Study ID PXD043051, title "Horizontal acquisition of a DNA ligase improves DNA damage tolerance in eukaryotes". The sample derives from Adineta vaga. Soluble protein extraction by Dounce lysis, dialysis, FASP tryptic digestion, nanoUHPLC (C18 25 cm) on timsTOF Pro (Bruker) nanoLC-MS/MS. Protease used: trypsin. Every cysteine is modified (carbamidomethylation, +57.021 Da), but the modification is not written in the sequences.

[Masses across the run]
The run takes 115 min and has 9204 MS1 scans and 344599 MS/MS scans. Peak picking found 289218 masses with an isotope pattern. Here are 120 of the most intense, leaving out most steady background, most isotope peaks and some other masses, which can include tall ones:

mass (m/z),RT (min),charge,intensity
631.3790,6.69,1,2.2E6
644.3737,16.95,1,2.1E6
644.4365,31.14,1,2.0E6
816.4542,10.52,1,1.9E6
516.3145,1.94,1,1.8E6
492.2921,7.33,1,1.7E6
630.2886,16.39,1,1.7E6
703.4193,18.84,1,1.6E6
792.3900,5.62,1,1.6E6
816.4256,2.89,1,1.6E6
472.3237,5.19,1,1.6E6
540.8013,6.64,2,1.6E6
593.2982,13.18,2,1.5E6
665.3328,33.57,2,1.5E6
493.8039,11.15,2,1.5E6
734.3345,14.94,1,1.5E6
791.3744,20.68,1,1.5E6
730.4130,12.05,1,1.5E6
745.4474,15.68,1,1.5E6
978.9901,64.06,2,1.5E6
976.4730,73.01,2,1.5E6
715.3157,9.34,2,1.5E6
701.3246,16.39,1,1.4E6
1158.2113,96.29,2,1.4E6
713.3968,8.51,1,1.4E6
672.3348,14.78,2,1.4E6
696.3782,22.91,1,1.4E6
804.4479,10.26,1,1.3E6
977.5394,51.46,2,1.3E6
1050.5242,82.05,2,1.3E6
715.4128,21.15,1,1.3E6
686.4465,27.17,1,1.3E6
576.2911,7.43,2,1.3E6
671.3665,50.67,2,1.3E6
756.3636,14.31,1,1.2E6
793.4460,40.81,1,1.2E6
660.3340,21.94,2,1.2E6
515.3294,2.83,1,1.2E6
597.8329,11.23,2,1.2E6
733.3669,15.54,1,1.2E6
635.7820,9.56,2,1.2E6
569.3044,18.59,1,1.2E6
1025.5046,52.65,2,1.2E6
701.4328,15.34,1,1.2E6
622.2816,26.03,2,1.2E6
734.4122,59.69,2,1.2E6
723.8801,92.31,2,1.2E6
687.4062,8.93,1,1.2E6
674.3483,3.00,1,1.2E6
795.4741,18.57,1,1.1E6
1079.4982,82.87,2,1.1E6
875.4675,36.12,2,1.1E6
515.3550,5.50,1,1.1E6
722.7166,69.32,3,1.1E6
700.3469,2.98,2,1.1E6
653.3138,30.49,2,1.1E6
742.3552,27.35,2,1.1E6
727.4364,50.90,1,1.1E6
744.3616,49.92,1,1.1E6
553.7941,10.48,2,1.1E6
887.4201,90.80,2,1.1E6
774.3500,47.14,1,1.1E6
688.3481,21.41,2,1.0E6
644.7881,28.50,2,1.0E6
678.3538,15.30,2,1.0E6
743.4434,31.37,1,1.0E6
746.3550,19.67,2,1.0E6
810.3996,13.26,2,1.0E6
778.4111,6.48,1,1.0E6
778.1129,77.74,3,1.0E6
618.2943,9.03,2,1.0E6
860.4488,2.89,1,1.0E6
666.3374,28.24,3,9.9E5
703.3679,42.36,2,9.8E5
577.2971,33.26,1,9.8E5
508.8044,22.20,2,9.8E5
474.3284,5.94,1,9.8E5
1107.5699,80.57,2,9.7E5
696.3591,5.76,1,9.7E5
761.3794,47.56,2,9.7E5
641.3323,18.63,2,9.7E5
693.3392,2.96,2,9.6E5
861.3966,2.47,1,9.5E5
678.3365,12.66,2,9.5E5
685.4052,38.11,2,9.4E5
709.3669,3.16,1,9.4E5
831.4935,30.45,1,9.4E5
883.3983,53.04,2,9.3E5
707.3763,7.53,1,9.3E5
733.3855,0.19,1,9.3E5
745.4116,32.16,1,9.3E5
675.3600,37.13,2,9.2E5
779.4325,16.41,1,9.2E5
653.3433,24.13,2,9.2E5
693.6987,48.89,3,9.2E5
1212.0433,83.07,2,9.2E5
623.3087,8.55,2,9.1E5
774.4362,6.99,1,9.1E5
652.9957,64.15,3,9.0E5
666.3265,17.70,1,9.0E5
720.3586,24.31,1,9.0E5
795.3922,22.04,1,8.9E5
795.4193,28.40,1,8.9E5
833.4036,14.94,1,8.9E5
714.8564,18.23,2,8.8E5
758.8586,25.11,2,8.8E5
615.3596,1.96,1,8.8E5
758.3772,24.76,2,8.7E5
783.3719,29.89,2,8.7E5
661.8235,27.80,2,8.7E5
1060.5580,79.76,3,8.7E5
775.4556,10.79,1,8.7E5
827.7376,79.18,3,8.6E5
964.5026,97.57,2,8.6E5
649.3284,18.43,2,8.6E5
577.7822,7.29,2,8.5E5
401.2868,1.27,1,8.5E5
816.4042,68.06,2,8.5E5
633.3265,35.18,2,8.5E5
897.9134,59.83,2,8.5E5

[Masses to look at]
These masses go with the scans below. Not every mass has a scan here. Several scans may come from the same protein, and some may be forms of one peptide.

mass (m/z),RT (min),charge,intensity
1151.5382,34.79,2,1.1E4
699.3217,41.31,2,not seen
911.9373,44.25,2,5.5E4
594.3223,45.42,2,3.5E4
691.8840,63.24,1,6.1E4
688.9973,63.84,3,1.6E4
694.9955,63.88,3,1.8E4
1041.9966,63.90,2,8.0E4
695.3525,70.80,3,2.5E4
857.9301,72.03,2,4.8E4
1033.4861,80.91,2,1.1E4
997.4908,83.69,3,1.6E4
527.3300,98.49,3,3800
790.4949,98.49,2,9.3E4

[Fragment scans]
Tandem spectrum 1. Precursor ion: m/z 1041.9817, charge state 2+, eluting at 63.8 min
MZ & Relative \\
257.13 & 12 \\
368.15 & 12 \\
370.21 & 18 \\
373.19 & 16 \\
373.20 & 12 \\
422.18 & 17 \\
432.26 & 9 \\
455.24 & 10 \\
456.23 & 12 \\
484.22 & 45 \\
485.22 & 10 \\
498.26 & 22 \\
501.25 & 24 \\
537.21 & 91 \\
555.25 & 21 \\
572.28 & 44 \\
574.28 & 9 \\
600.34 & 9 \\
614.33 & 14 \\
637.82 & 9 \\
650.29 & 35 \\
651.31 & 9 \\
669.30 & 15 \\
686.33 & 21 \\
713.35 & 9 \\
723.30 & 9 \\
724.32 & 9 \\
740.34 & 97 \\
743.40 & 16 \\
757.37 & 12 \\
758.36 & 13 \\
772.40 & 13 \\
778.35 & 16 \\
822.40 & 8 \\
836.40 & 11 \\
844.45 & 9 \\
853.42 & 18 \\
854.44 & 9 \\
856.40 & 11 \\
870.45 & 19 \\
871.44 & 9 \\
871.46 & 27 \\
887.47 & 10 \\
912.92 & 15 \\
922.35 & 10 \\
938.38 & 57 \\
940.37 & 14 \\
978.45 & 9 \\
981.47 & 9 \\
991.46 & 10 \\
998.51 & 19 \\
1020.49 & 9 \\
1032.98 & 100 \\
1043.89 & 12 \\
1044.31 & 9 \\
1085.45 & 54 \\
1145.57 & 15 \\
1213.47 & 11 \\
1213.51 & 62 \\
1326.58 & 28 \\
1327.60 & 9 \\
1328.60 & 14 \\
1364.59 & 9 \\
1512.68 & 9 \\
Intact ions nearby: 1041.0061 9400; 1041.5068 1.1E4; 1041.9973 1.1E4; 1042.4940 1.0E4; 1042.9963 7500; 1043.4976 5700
Annotation: y3 422.18, y4 537.21, y5 650.29, y6 778.35, y7 938.38, y8 1085.45, y9 1213.51, y10 1326.58, b3 373.19, b4 501.25, b5 572.28, b6 686.33, b7 757.37, b8 870.45, b9 998.51, b10 1145.57, b4-NH3 484.22, b5-NH3 555.25, b6-NH3 669.30, b7-NH3 740.34, b8-NH3 853.42, b9-NH3 981.47, precursor-H2O++ 1032.98, internal ANA 257.13, internal ANAL 370.21
Likeliest peptide: QMLQANALQFCQIDSCR [high]
Source protein: Mitochondrial enolase superfamily member 1 (XAT740_LOCUS46027, A0A815ZPY9, Adineta ricciae)

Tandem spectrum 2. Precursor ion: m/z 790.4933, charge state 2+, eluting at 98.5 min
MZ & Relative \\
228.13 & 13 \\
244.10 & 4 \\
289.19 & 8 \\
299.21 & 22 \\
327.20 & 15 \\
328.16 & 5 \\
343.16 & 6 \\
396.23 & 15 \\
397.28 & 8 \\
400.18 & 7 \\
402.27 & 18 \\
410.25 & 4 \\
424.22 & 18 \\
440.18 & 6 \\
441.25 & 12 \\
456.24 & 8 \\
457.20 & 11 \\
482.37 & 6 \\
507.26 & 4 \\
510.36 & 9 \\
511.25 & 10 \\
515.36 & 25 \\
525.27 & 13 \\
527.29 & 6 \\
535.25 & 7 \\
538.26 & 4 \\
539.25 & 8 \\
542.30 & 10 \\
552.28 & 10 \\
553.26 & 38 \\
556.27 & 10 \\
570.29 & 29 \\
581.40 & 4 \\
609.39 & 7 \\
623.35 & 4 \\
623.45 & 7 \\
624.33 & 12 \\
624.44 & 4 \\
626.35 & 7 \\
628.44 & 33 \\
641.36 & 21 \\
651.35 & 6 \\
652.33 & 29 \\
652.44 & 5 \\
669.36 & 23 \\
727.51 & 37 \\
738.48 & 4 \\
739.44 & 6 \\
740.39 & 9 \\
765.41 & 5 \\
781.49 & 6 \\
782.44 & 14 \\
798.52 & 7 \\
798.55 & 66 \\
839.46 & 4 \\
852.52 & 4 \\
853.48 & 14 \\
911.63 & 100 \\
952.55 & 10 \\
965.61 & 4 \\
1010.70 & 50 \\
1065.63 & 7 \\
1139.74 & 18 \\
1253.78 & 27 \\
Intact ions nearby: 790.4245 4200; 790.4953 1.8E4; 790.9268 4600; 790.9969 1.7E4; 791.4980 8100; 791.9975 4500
Annotation: y3 289.19, y4 402.27, y5 515.36, y6 628.44, y7 727.51, y8 798.55, y9 911.63, y10 1010.70, y11 1139.74, y12 1253.78, b3 228.13, b4 327.20, b5 441.25, b6 570.29, b7 669.36, b8 782.44, b9 853.48, b10 952.55, b11 1065.63, b5-NH3 424.22, b6-H2O 552.28, b6-NH3 553.26, b7-H2O 651.35, b7-NH3 652.33, b8-NH3 765.41, a4 299.21, a6 542.30, a7 641.36, precursor-H2O++ 781.49, internal NE 244.10, internal VNE 343.16, internal LAVL 397.28, internal GVNE 400.18, internal NEVL 456.24
Likeliest peptide: LGGVNEVLAVLLLAAK [high]
Source protein: Mitochondrial enolase superfamily member 1 (XAT740_LOCUS46027, A0A815ZPY9, Adineta ricciae)

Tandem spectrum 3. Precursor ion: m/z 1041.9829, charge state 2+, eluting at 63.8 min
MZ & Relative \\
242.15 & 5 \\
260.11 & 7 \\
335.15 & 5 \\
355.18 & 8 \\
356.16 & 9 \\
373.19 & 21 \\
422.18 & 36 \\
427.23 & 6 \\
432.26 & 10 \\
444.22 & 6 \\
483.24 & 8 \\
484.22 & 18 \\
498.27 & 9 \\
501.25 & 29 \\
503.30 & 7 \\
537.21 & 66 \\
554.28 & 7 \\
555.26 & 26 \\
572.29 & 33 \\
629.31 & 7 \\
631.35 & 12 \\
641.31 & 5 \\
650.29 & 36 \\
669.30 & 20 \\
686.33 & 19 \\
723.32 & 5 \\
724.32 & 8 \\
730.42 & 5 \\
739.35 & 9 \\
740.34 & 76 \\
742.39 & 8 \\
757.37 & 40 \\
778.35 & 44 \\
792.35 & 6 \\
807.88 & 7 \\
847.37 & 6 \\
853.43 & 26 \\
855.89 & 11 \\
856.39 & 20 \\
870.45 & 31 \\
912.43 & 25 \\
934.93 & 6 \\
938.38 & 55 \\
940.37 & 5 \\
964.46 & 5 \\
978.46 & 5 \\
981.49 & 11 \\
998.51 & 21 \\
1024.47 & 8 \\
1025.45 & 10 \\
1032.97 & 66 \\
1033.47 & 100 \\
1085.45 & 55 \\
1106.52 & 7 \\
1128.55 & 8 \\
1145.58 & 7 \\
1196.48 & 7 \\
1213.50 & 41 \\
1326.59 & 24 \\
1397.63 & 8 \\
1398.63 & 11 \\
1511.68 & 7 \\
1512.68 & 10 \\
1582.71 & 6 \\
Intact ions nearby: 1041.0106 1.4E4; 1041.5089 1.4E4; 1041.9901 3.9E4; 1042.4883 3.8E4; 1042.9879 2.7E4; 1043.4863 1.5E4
Same precursor as scan 1 and at about the same time. Recurring here: scan 1's y3, y4, y5, y6, y7, y8, y9 and y10.
Annotation: y2 335.15, y3 422.18, y4 537.21, y5 650.29, y6 778.35, y7 938.38, y8 1085.45, y9 1213.50, y10 1326.59, y11 1397.63, y12 1511.68, y13 1582.71, y14++ 855.89, y15++ 912.43, b2 260.11, b3 373.19, b4 501.25, b5 572.29, b6 686.33, b7 757.37, b8 870.45, b9 998.51, b10 1145.58, y9-NH3 1196.48, y14-NH3++ 847.37, b3-H2O 355.18, b3-NH3 356.16, b4-H2O 483.24, b4-NH3 484.22, b5-H2O 554.28, b5-NH3 555.26, b6-NH3 669.30, b7-H2O 739.35, b7-NH3 740.34, b8-NH3 853.43, b9-NH3 981.49, b10-NH3 1128.55, precursor-H2O++ 1032.97, precursor-NH3++ 1033.47, internal LQ 242.15, internal LQAN 427.23, internal MLQA 444.22, y14++ 13C 856.39, y11 13C 1398.63, y12 13C 1512.68
Likeliest peptide: QMLQANALQFCQIDSCR [high]
Source protein: Mitochondrial enolase superfamily member 1 (XAT740_LOCUS46027, A0A815ZPY9, Adineta ricciae)

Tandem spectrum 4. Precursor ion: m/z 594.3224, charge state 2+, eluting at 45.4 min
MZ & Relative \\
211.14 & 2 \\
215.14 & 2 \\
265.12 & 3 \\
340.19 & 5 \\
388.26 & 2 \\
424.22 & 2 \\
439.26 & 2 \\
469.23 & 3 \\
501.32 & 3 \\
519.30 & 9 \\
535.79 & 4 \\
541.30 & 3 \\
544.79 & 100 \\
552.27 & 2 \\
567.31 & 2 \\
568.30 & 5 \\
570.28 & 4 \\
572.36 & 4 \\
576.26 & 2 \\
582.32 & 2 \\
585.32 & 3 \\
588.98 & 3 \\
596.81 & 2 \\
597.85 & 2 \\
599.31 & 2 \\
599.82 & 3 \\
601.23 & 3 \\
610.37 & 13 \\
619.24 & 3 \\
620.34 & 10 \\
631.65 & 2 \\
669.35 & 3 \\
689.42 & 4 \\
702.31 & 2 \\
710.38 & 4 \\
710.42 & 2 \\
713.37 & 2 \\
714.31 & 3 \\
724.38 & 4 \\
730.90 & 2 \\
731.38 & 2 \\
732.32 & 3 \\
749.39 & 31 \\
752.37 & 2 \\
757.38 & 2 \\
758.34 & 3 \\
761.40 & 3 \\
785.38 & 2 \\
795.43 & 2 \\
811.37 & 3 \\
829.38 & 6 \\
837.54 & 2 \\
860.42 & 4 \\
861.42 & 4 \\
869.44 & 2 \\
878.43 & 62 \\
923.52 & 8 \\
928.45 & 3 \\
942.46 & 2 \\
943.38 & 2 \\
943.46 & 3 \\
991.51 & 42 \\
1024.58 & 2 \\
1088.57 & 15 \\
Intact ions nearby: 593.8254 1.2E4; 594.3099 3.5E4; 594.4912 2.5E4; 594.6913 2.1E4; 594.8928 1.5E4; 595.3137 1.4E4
Annotation: y4 388.26, y5 519.30, y6 620.34, y7 749.39, y8 878.43, y9 991.51, y10 1088.57, y10++ 544.79, b4 439.26, b5 568.30, b6 669.35, b9 928.45, y7-H2O 731.38, y8-H2O 860.42, y10-H2O++ 535.79, precursor-H2O++ 585.32, internal PI 211.14, internal PIE 340.19, internal PIEE 469.23, internal PIEET 570.28
Likeliest peptide: VPIEETMGALK [high]
Source protein: NADP-dependent oxidoreductase domain-containing protein (XAT740_LOCUS5250, A0A813VPX3, Adineta ricciae)

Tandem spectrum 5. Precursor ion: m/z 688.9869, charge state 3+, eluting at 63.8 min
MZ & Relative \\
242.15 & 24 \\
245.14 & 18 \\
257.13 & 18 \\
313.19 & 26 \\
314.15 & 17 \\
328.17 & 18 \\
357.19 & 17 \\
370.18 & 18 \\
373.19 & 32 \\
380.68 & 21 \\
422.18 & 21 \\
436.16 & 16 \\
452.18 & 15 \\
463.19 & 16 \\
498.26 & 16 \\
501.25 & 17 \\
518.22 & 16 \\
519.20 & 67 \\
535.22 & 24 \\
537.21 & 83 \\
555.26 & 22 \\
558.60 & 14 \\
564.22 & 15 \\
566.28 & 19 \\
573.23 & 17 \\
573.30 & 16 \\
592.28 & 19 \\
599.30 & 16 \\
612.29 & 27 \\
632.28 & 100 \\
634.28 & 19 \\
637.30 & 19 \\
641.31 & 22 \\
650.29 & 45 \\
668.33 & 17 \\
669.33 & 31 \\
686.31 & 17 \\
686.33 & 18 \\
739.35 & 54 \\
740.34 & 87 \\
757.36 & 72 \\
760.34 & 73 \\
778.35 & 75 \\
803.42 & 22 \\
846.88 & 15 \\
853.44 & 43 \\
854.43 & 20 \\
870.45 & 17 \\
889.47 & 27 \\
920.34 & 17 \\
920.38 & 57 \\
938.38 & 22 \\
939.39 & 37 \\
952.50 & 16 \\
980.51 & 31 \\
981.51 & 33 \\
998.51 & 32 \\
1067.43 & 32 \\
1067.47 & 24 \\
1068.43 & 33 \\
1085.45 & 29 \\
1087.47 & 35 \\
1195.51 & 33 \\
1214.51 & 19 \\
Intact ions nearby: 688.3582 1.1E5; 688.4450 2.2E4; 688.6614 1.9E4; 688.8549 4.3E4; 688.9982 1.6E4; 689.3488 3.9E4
Annotation: no assignments
Likeliest peptide: no confident match

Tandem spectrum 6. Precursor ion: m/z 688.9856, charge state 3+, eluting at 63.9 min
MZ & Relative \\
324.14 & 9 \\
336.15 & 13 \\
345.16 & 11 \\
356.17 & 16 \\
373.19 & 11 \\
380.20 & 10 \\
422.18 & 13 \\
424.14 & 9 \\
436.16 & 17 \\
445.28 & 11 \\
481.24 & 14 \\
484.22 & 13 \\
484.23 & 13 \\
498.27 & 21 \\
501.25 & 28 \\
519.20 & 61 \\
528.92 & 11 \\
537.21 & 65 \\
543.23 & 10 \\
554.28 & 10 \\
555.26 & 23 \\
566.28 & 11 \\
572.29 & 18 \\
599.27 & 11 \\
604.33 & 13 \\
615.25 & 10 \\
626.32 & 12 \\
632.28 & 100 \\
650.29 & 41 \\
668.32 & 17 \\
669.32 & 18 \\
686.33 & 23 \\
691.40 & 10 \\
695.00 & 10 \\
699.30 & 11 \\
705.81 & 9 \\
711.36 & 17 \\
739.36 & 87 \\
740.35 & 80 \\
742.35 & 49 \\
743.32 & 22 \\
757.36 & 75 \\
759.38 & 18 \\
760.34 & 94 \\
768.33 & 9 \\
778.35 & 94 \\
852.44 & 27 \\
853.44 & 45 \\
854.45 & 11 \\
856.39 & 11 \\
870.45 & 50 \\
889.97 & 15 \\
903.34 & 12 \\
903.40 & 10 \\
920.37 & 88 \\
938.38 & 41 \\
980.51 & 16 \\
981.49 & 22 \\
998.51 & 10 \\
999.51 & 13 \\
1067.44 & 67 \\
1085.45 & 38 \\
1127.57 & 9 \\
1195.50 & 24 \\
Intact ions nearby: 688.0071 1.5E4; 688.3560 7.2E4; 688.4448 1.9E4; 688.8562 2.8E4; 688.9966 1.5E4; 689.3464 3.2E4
Annotation: no assignments
Likeliest peptide: no peptide assigned

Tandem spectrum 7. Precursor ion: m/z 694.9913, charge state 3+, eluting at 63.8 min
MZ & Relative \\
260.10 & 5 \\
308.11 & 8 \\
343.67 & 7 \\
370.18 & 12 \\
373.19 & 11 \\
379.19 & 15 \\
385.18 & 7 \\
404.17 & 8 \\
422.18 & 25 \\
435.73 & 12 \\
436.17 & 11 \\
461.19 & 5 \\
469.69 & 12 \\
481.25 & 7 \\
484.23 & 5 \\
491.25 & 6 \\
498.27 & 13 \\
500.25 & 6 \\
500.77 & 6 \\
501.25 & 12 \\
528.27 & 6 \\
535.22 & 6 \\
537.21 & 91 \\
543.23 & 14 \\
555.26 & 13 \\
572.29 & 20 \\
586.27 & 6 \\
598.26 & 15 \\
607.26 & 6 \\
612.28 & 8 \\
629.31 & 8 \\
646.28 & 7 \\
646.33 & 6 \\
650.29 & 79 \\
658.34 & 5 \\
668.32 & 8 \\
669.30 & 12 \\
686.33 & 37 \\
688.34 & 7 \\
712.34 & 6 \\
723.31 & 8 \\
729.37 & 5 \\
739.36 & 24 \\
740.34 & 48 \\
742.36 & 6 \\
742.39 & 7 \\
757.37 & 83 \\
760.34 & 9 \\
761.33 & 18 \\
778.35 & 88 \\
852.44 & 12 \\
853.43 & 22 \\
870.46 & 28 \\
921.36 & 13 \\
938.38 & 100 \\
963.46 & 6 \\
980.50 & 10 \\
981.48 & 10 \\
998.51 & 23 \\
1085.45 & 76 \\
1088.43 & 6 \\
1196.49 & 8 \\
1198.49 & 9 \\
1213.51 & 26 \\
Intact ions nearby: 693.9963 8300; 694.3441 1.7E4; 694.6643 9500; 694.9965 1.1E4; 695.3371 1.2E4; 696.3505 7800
The same neutral mass as scan 3, in a different charge state and at about the same time. Recurring here: that scan's b9, y3, y4, y5, y6, y7, y8 and y9.
Annotation: y3 422.18, y4 537.21, y5 650.29, y6 778.35, y7 938.38, y7++ 469.69, y8 1085.45, y8++ 543.23, y9 1213.51, y9++ 607.26, b2 260.10, b3 373.19, b4 501.25, b5 572.29, b6 686.33, b7 757.37, b8 870.46, b9 998.51, y3-H2O 404.17, y6-H2O 760.34, y6-NH3 761.33, y7-NH3 921.36, y7-NH3++ 461.19, y9-NH3 1196.49, y9-H2O++ 598.26, b4-NH3 484.23, b5-NH3 555.26, b6-H2O 668.32, b6-NH3 669.30, b7-H2O 739.36, b7-NH3 740.34, b8-H2O 852.44, b8-NH3 853.43, b9-H2O 980.50, b9-NH3 981.48, a7 729.37, internal FC 308.11, internal QANA 385.18, internal QFC 436.17
Likeliest peptide: QMLQANALQFCQIDSCR [high]
Source protein: Mitochondrial enolase superfamily member 1 (XAT740_LOCUS46027, A0A815ZPY9, Adineta ricciae)

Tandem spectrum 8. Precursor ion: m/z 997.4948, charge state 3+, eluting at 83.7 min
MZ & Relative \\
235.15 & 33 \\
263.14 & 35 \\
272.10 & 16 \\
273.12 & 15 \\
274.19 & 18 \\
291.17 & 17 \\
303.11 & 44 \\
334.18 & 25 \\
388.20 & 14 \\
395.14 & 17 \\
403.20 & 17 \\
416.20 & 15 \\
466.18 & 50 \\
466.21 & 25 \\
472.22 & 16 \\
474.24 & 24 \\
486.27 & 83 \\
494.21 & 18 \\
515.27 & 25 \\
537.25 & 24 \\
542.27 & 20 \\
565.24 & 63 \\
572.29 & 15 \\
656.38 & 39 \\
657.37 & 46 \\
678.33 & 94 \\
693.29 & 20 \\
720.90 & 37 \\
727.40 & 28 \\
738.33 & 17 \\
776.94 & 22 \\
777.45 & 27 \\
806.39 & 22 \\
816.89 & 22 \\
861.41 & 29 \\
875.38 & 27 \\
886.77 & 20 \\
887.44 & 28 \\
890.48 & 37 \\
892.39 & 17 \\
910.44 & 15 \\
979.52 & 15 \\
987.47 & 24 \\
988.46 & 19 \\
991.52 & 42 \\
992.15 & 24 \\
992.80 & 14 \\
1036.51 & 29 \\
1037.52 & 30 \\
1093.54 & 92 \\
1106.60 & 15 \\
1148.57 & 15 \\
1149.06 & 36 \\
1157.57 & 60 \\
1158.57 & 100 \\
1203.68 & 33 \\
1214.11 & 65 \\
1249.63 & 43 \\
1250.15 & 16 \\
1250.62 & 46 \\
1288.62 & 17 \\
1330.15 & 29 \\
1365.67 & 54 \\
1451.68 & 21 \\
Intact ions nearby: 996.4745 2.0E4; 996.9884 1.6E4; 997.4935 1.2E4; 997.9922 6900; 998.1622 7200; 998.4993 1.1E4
Annotation: no assignments
Likeliest peptide: no reliable match

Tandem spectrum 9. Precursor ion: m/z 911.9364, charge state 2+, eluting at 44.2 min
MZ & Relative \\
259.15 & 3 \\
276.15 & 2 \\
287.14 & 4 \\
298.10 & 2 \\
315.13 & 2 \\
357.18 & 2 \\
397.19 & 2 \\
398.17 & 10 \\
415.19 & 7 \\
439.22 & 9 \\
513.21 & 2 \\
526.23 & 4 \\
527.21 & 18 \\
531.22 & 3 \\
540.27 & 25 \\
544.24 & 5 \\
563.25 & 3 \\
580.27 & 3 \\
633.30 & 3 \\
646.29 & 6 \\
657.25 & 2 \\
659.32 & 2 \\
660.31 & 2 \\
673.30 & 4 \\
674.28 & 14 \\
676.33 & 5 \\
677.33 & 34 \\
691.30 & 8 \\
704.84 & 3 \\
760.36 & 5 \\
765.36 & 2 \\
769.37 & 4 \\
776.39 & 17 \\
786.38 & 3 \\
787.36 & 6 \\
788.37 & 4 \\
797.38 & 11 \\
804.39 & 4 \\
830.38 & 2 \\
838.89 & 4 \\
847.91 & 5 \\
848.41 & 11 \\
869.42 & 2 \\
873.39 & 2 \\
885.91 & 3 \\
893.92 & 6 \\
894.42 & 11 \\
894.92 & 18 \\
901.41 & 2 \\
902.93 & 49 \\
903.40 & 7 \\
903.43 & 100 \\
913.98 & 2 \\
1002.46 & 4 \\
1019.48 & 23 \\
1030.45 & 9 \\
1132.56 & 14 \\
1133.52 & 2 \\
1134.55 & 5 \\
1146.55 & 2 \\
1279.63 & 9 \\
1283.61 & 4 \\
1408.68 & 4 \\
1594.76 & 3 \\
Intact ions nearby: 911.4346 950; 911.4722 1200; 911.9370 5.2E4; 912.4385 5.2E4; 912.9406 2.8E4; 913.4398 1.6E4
Annotation: y6 776.39, y8 1019.48, y9 1132.56, y11 1408.68, y11++ 704.84, y12++ 769.37, b3 415.19, b5 691.30, b6 804.39, b12++ 760.36, y2-NH3 287.14, y8-NH3 1002.46, b3-H2O 397.19, b3-NH3 398.17, b5-H2O 673.30, b5-NH3 674.28, b6-H2O 786.38, b6-NH3 787.36, b8-NH3 1030.45, precursor-H2O++ 902.93, precursor-NH3++ 903.43, internal LQN[Deamidated] 357.18
Likeliest peptide: REEFELQN[Deamidated]KEQSER [medium]; else REEFELQ[Deamidated]NKEQSER [very low]; else REEEFLQ[Deamidated]NKEQSER [very low]
Source protein: NAD(P)(+)--arginine ADP-ribosyltransferase (EDS130_LOCUS34112, A0A816C624, Adineta ricciae), if the peptide is right

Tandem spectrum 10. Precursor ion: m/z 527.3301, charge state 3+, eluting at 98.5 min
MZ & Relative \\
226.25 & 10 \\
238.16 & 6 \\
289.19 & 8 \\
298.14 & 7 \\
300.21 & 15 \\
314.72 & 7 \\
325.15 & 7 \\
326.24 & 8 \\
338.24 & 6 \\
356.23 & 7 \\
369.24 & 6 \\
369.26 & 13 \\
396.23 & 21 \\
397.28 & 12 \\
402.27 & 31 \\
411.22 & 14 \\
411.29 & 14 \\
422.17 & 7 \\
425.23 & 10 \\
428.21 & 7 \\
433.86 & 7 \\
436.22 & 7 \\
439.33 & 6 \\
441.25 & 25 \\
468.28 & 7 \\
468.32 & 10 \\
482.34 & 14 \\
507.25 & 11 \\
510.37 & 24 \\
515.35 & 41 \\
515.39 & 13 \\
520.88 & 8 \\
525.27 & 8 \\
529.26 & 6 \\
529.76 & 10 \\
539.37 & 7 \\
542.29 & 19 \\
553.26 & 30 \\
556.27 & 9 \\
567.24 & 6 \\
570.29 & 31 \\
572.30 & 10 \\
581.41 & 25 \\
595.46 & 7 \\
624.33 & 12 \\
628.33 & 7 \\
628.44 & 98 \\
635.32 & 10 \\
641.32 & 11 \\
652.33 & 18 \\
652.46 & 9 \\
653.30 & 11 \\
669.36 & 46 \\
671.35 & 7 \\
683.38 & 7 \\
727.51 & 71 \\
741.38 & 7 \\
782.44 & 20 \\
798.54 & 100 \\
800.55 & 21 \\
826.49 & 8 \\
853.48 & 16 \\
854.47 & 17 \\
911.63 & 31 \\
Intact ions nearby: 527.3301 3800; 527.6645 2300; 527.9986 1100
Same neutral mass as scan 2, in a different charge state and at about the same time. Shared peaks include scan 2's b8, b9, y4, y5, y6, y7, y8 and y9.
Annotation: y4 402.27, y5 515.35, y6 628.44, y6++ 314.72, y7 727.51, y8 798.54, y9 911.63, b5 441.25, b6 570.29, b7 669.36, b8 782.44, b9 853.48, b6-NH3 553.26, b7-NH3 652.33, a6 542.29, internal VLL 326.24, internal LAVL 397.28
Likeliest peptide: LGGVNEVLAVLLLAAK [high]
Source protein: Mitochondrial enolase superfamily member 1 (XAT740_LOCUS46027, A0A815ZPY9, Adineta ricciae)

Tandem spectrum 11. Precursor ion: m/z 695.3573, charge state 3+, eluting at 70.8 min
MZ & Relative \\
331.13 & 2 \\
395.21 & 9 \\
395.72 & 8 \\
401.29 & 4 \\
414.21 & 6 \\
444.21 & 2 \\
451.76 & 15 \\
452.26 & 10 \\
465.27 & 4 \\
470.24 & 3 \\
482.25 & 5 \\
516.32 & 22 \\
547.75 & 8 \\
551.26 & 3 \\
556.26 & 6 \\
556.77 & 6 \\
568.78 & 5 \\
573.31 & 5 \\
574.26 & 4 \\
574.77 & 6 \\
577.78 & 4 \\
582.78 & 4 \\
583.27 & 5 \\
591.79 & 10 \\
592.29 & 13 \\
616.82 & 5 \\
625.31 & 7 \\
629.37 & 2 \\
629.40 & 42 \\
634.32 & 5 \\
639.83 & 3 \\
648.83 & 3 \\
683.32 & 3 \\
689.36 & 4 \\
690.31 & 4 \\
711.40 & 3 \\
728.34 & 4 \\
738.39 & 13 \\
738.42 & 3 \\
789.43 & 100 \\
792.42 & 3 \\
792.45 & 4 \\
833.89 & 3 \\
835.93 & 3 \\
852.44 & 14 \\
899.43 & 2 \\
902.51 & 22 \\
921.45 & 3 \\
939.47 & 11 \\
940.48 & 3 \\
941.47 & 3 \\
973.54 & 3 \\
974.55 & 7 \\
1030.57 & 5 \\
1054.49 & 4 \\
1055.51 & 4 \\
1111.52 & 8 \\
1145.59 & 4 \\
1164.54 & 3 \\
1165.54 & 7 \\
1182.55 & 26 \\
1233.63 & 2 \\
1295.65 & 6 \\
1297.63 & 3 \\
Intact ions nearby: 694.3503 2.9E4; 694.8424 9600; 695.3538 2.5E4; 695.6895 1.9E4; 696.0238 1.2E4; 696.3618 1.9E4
Annotation: y3 401.29, y4 516.32, y5 629.40, y6 789.43, y6++ 395.21, y7 902.51, y7++ 451.76, b11 1182.55, b11++ 591.79, b12 1295.65, b13++ 728.34, b11-H2O 1164.54, b11-NH3 1165.54, b11-H2O++ 582.78, b11-NH3++ 583.27, b15-NH3++ 833.89, precursor-H2O+++ 689.36, b11++ 13C 592.29
Likeliest peptide: VFHPNISSNGEICLDILR [fairly high]
Source protein: NAD(P)(+)--arginine ADP-ribosyltransferase (EDS130_LOCUS34112, A0A816C624, Adineta ricciae)

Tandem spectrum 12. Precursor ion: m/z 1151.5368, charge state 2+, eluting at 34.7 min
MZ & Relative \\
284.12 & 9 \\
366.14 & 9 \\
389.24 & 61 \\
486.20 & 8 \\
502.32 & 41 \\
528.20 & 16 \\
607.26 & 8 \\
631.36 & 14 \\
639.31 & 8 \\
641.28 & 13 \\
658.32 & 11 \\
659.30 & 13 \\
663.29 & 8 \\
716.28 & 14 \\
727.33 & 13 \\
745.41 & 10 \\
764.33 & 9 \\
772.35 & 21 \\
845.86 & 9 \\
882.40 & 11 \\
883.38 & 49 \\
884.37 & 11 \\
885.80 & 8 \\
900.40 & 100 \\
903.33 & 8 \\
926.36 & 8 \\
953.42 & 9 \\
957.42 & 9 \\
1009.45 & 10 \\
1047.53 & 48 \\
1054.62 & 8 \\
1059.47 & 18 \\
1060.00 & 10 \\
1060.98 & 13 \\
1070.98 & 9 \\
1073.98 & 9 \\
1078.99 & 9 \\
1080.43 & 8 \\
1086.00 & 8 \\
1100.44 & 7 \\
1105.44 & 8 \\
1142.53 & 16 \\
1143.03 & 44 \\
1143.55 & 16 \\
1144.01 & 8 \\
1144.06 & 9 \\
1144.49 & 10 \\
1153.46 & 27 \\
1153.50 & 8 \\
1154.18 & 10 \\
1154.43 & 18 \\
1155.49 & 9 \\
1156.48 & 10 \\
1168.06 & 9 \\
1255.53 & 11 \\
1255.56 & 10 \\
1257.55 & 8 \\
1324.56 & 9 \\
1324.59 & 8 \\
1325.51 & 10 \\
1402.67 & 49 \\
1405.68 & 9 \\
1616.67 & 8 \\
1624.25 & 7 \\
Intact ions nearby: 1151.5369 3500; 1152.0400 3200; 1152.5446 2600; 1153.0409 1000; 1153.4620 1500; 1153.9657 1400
Annotation: no assignments
Likeliest peptide: no peptide assigned

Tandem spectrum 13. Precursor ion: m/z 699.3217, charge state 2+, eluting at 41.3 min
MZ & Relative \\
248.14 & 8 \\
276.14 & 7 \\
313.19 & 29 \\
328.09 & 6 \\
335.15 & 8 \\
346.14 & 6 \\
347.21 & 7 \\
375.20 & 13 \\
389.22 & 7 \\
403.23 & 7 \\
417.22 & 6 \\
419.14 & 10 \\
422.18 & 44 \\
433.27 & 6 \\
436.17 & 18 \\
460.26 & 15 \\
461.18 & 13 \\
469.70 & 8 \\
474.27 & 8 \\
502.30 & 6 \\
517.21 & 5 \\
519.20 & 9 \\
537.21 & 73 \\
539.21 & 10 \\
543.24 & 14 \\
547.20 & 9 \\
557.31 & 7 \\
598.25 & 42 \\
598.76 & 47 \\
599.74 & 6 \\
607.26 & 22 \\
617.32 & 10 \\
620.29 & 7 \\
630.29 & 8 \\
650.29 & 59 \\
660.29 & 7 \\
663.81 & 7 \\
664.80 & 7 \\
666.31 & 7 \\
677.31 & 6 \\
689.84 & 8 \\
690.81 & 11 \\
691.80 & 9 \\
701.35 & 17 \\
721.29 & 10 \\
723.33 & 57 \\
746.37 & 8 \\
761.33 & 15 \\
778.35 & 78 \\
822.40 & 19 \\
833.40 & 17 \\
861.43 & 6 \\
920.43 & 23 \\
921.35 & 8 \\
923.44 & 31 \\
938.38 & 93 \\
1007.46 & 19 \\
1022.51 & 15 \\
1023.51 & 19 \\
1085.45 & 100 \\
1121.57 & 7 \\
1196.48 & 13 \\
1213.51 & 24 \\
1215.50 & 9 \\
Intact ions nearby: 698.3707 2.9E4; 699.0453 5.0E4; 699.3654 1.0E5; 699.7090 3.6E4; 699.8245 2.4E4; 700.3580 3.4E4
Against scan 1, this peptide measures about 685.32 Da lighter. Recurring here: scan 1's y3, y4, y5, y6, y7, y8 and y9. Moved by the same mass: scan 1's b9 to 313.19 (b3 here), b10 to 460.26 (b4 here).
Annotation: y2 335.15, y3 422.18, y4 537.21, y5 650.29, y6 778.35, y7 938.38, y7++ 469.70, y8 1085.45, y9 1213.51, y9++ 607.26, y10++ 663.81, b3 313.19, b4 460.26, b5 620.29, b7 861.43, y4-H2O 519.20, y6-NH3 761.33, y7-NH3 921.35, y7-NH3++ 461.18, y9-NH3 1196.48, y9-H2O++ 598.25, y9-NH3++ 598.76, precursor-NH3++ 690.81, internal QF-CO 248.14, internal QF 276.14, internal LQF 389.22, internal QFC 436.17, internal CQID 517.21
Likeliest peptide: ALQFCQIDSCR [high]
Source protein: Mitochondrial enolase superfamily member 1 (XAT740_LOCUS46027, A0A815ZPY9, Adineta ricciae)

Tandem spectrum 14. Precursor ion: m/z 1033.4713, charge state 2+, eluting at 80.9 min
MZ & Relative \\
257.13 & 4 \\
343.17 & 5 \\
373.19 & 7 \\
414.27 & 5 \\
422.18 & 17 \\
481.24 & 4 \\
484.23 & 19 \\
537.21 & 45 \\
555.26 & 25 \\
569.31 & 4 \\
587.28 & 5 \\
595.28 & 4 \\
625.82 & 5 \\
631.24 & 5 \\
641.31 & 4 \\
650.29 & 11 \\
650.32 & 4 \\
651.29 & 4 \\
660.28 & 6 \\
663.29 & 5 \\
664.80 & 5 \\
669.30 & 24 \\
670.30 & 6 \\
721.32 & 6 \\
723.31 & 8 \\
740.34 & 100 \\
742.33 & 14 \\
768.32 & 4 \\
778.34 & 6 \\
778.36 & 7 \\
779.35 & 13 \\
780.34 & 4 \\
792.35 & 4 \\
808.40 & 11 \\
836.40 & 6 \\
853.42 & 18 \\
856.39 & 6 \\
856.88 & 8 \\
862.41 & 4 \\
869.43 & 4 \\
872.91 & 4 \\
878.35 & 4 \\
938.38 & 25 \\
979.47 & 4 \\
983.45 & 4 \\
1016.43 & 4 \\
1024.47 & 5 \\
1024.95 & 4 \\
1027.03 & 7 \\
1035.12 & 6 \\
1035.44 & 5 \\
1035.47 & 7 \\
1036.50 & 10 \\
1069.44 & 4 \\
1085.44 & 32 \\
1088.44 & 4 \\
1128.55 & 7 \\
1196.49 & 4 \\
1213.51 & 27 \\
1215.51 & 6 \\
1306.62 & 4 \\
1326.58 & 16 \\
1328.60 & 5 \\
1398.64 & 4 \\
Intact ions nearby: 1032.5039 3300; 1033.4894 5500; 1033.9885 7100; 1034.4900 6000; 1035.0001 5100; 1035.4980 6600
Against scan 1, this peptide measures about 17.02 Da lighter. Shared peaks include that scan's y3, y4, y5, y6, y7, y8, y9 and y10. Moved by the same mass: scan 1's b4 to 484.23, b5 to 555.26, b6 to 669.30, b7 to 740.34, b8 to 853.42.
Annotation: y3 422.18, y4 537.21, y5 650.29, y6 778.34, y7 938.38, y8 1085.44, y9 1213.51, y10 1326.58, b4 484.23, b5 555.26, b6 669.30, b7 740.34, b8 853.42, b10 1128.55, y9-NH3 1196.49, b6-H2O 651.29, b7-NH3 723.31, b8-NH3 836.40, b12-H2O 1398.64, a6 641.31, precursor-H2O++ 1024.47, precursor-NH3++ 1024.95, internal MLQ 373.19
Likeliest peptide: [Gln->pyro-Glu]-QMLQANALQFCQIDSCR [high]
Source protein: Mitochondrial enolase superfamily member 1 (XAT740_LOCUS46027, A0A815ZPY9, Adineta ricciae)

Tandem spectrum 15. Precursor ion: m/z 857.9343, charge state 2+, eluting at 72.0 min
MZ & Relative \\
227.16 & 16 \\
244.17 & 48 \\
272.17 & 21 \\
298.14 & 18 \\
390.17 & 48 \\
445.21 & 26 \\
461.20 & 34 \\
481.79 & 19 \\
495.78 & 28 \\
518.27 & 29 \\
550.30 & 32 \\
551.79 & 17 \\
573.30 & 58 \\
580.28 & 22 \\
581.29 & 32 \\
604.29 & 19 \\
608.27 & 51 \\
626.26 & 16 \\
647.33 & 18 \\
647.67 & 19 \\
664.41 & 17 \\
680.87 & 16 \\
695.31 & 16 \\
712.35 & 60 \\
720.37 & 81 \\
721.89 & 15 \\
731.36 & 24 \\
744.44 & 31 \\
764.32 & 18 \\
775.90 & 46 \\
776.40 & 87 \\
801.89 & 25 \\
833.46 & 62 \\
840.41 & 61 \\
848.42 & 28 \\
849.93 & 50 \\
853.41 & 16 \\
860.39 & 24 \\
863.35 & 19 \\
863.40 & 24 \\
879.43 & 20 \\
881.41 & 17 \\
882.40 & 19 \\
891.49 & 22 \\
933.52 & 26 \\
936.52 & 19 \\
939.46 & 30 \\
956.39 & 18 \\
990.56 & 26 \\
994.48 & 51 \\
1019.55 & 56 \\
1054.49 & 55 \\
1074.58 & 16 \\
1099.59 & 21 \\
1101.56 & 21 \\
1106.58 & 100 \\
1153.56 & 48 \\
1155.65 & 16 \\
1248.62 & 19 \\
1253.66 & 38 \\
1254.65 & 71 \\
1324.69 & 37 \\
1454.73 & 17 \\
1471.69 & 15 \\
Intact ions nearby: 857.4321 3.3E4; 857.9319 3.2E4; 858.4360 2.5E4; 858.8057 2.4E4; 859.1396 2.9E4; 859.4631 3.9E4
Annotation: y2 244.17, y6 573.30, y7 720.37, y8 833.46, y10 1019.55, y11 1106.58, y12 1253.66, y13 1324.69, y15++ 775.90, b3 390.17, b4 461.20, b5 608.27, b6 695.31, b8 881.41, b9 994.48, b7-H2O 764.32, b8-H2O 863.40, a5 580.28, a8 853.41, precursor-H2O++ 848.42, internal PEA 298.14, internal PEAF 445.21, y15++ 13C 776.40, b8 13C 882.40
Likeliest peptide: YPEAFSSVLFGNSAPK selected as M+1 [fairly high]
Source protein: NADP-dependent oxidoreductase domain-containing protein (XAT740_LOCUS3086, A0A813T021, Adineta ricciae)

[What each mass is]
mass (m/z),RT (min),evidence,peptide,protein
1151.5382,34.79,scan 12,unknown,-
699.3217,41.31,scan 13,ALQFCQIDSCR,Mitochondrial enolase superfamily member 1 (A0A815ZPY9)
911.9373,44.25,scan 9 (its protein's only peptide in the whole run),REEFELQN[Deamidated]KEQSER (uncertain),"NAD(P)(+)--arginine ADP-ribosyltransferase (A0A816C624), if the peptide is right (rests on one peptide)"
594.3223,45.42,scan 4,VPIEETMGALK,NADP-dependent oxidoreductase domain-containing protein (A0A813VPX3)
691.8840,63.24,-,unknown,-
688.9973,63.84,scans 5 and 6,unknown,-
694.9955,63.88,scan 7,QMLQANALQFCQIDSCR,Mitochondrial enolase superfamily member 1 (A0A815ZPY9)
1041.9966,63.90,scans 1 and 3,QMLQANALQFCQIDSCR,Mitochondrial enolase superfamily member 1 (A0A815ZPY9)
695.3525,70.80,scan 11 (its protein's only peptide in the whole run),VFHPNISSNGEICLDILR,NAD(P)(+)--arginine ADP-ribosyltransferase (A0A816C624) (rests on one peptide)
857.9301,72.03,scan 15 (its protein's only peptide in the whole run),YPEAFSSVLFGNSAPK selected as M+1,NADP-dependent oxidoreductase domain-containing protein (A0A813T021) (rests on one peptide)
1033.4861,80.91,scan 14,[Gln->pyro-Glu]-QMLQANALQFCQIDSCR,Mitochondrial enolase superfamily member 1 (A0A815ZPY9)
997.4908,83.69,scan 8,unknown,-
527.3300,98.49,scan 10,LGGVNEVLAVLLLAAK,Mitochondrial enolase superfamily member 1 (A0A815ZPY9)
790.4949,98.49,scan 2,LGGVNEVLAVLLLAAK,Mitochondrial enolase superfamily member 1 (A0A815ZPY9)

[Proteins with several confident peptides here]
- Scans 1, 2, 3, 7, 10, 13 and 14: 3 peptides of Mitochondrial enolase superfamily member 1 (XAT740_LOCUS46027, A0A815ZPY9, Adineta ricciae). These scans cover residues 318-350 of its 441 residues.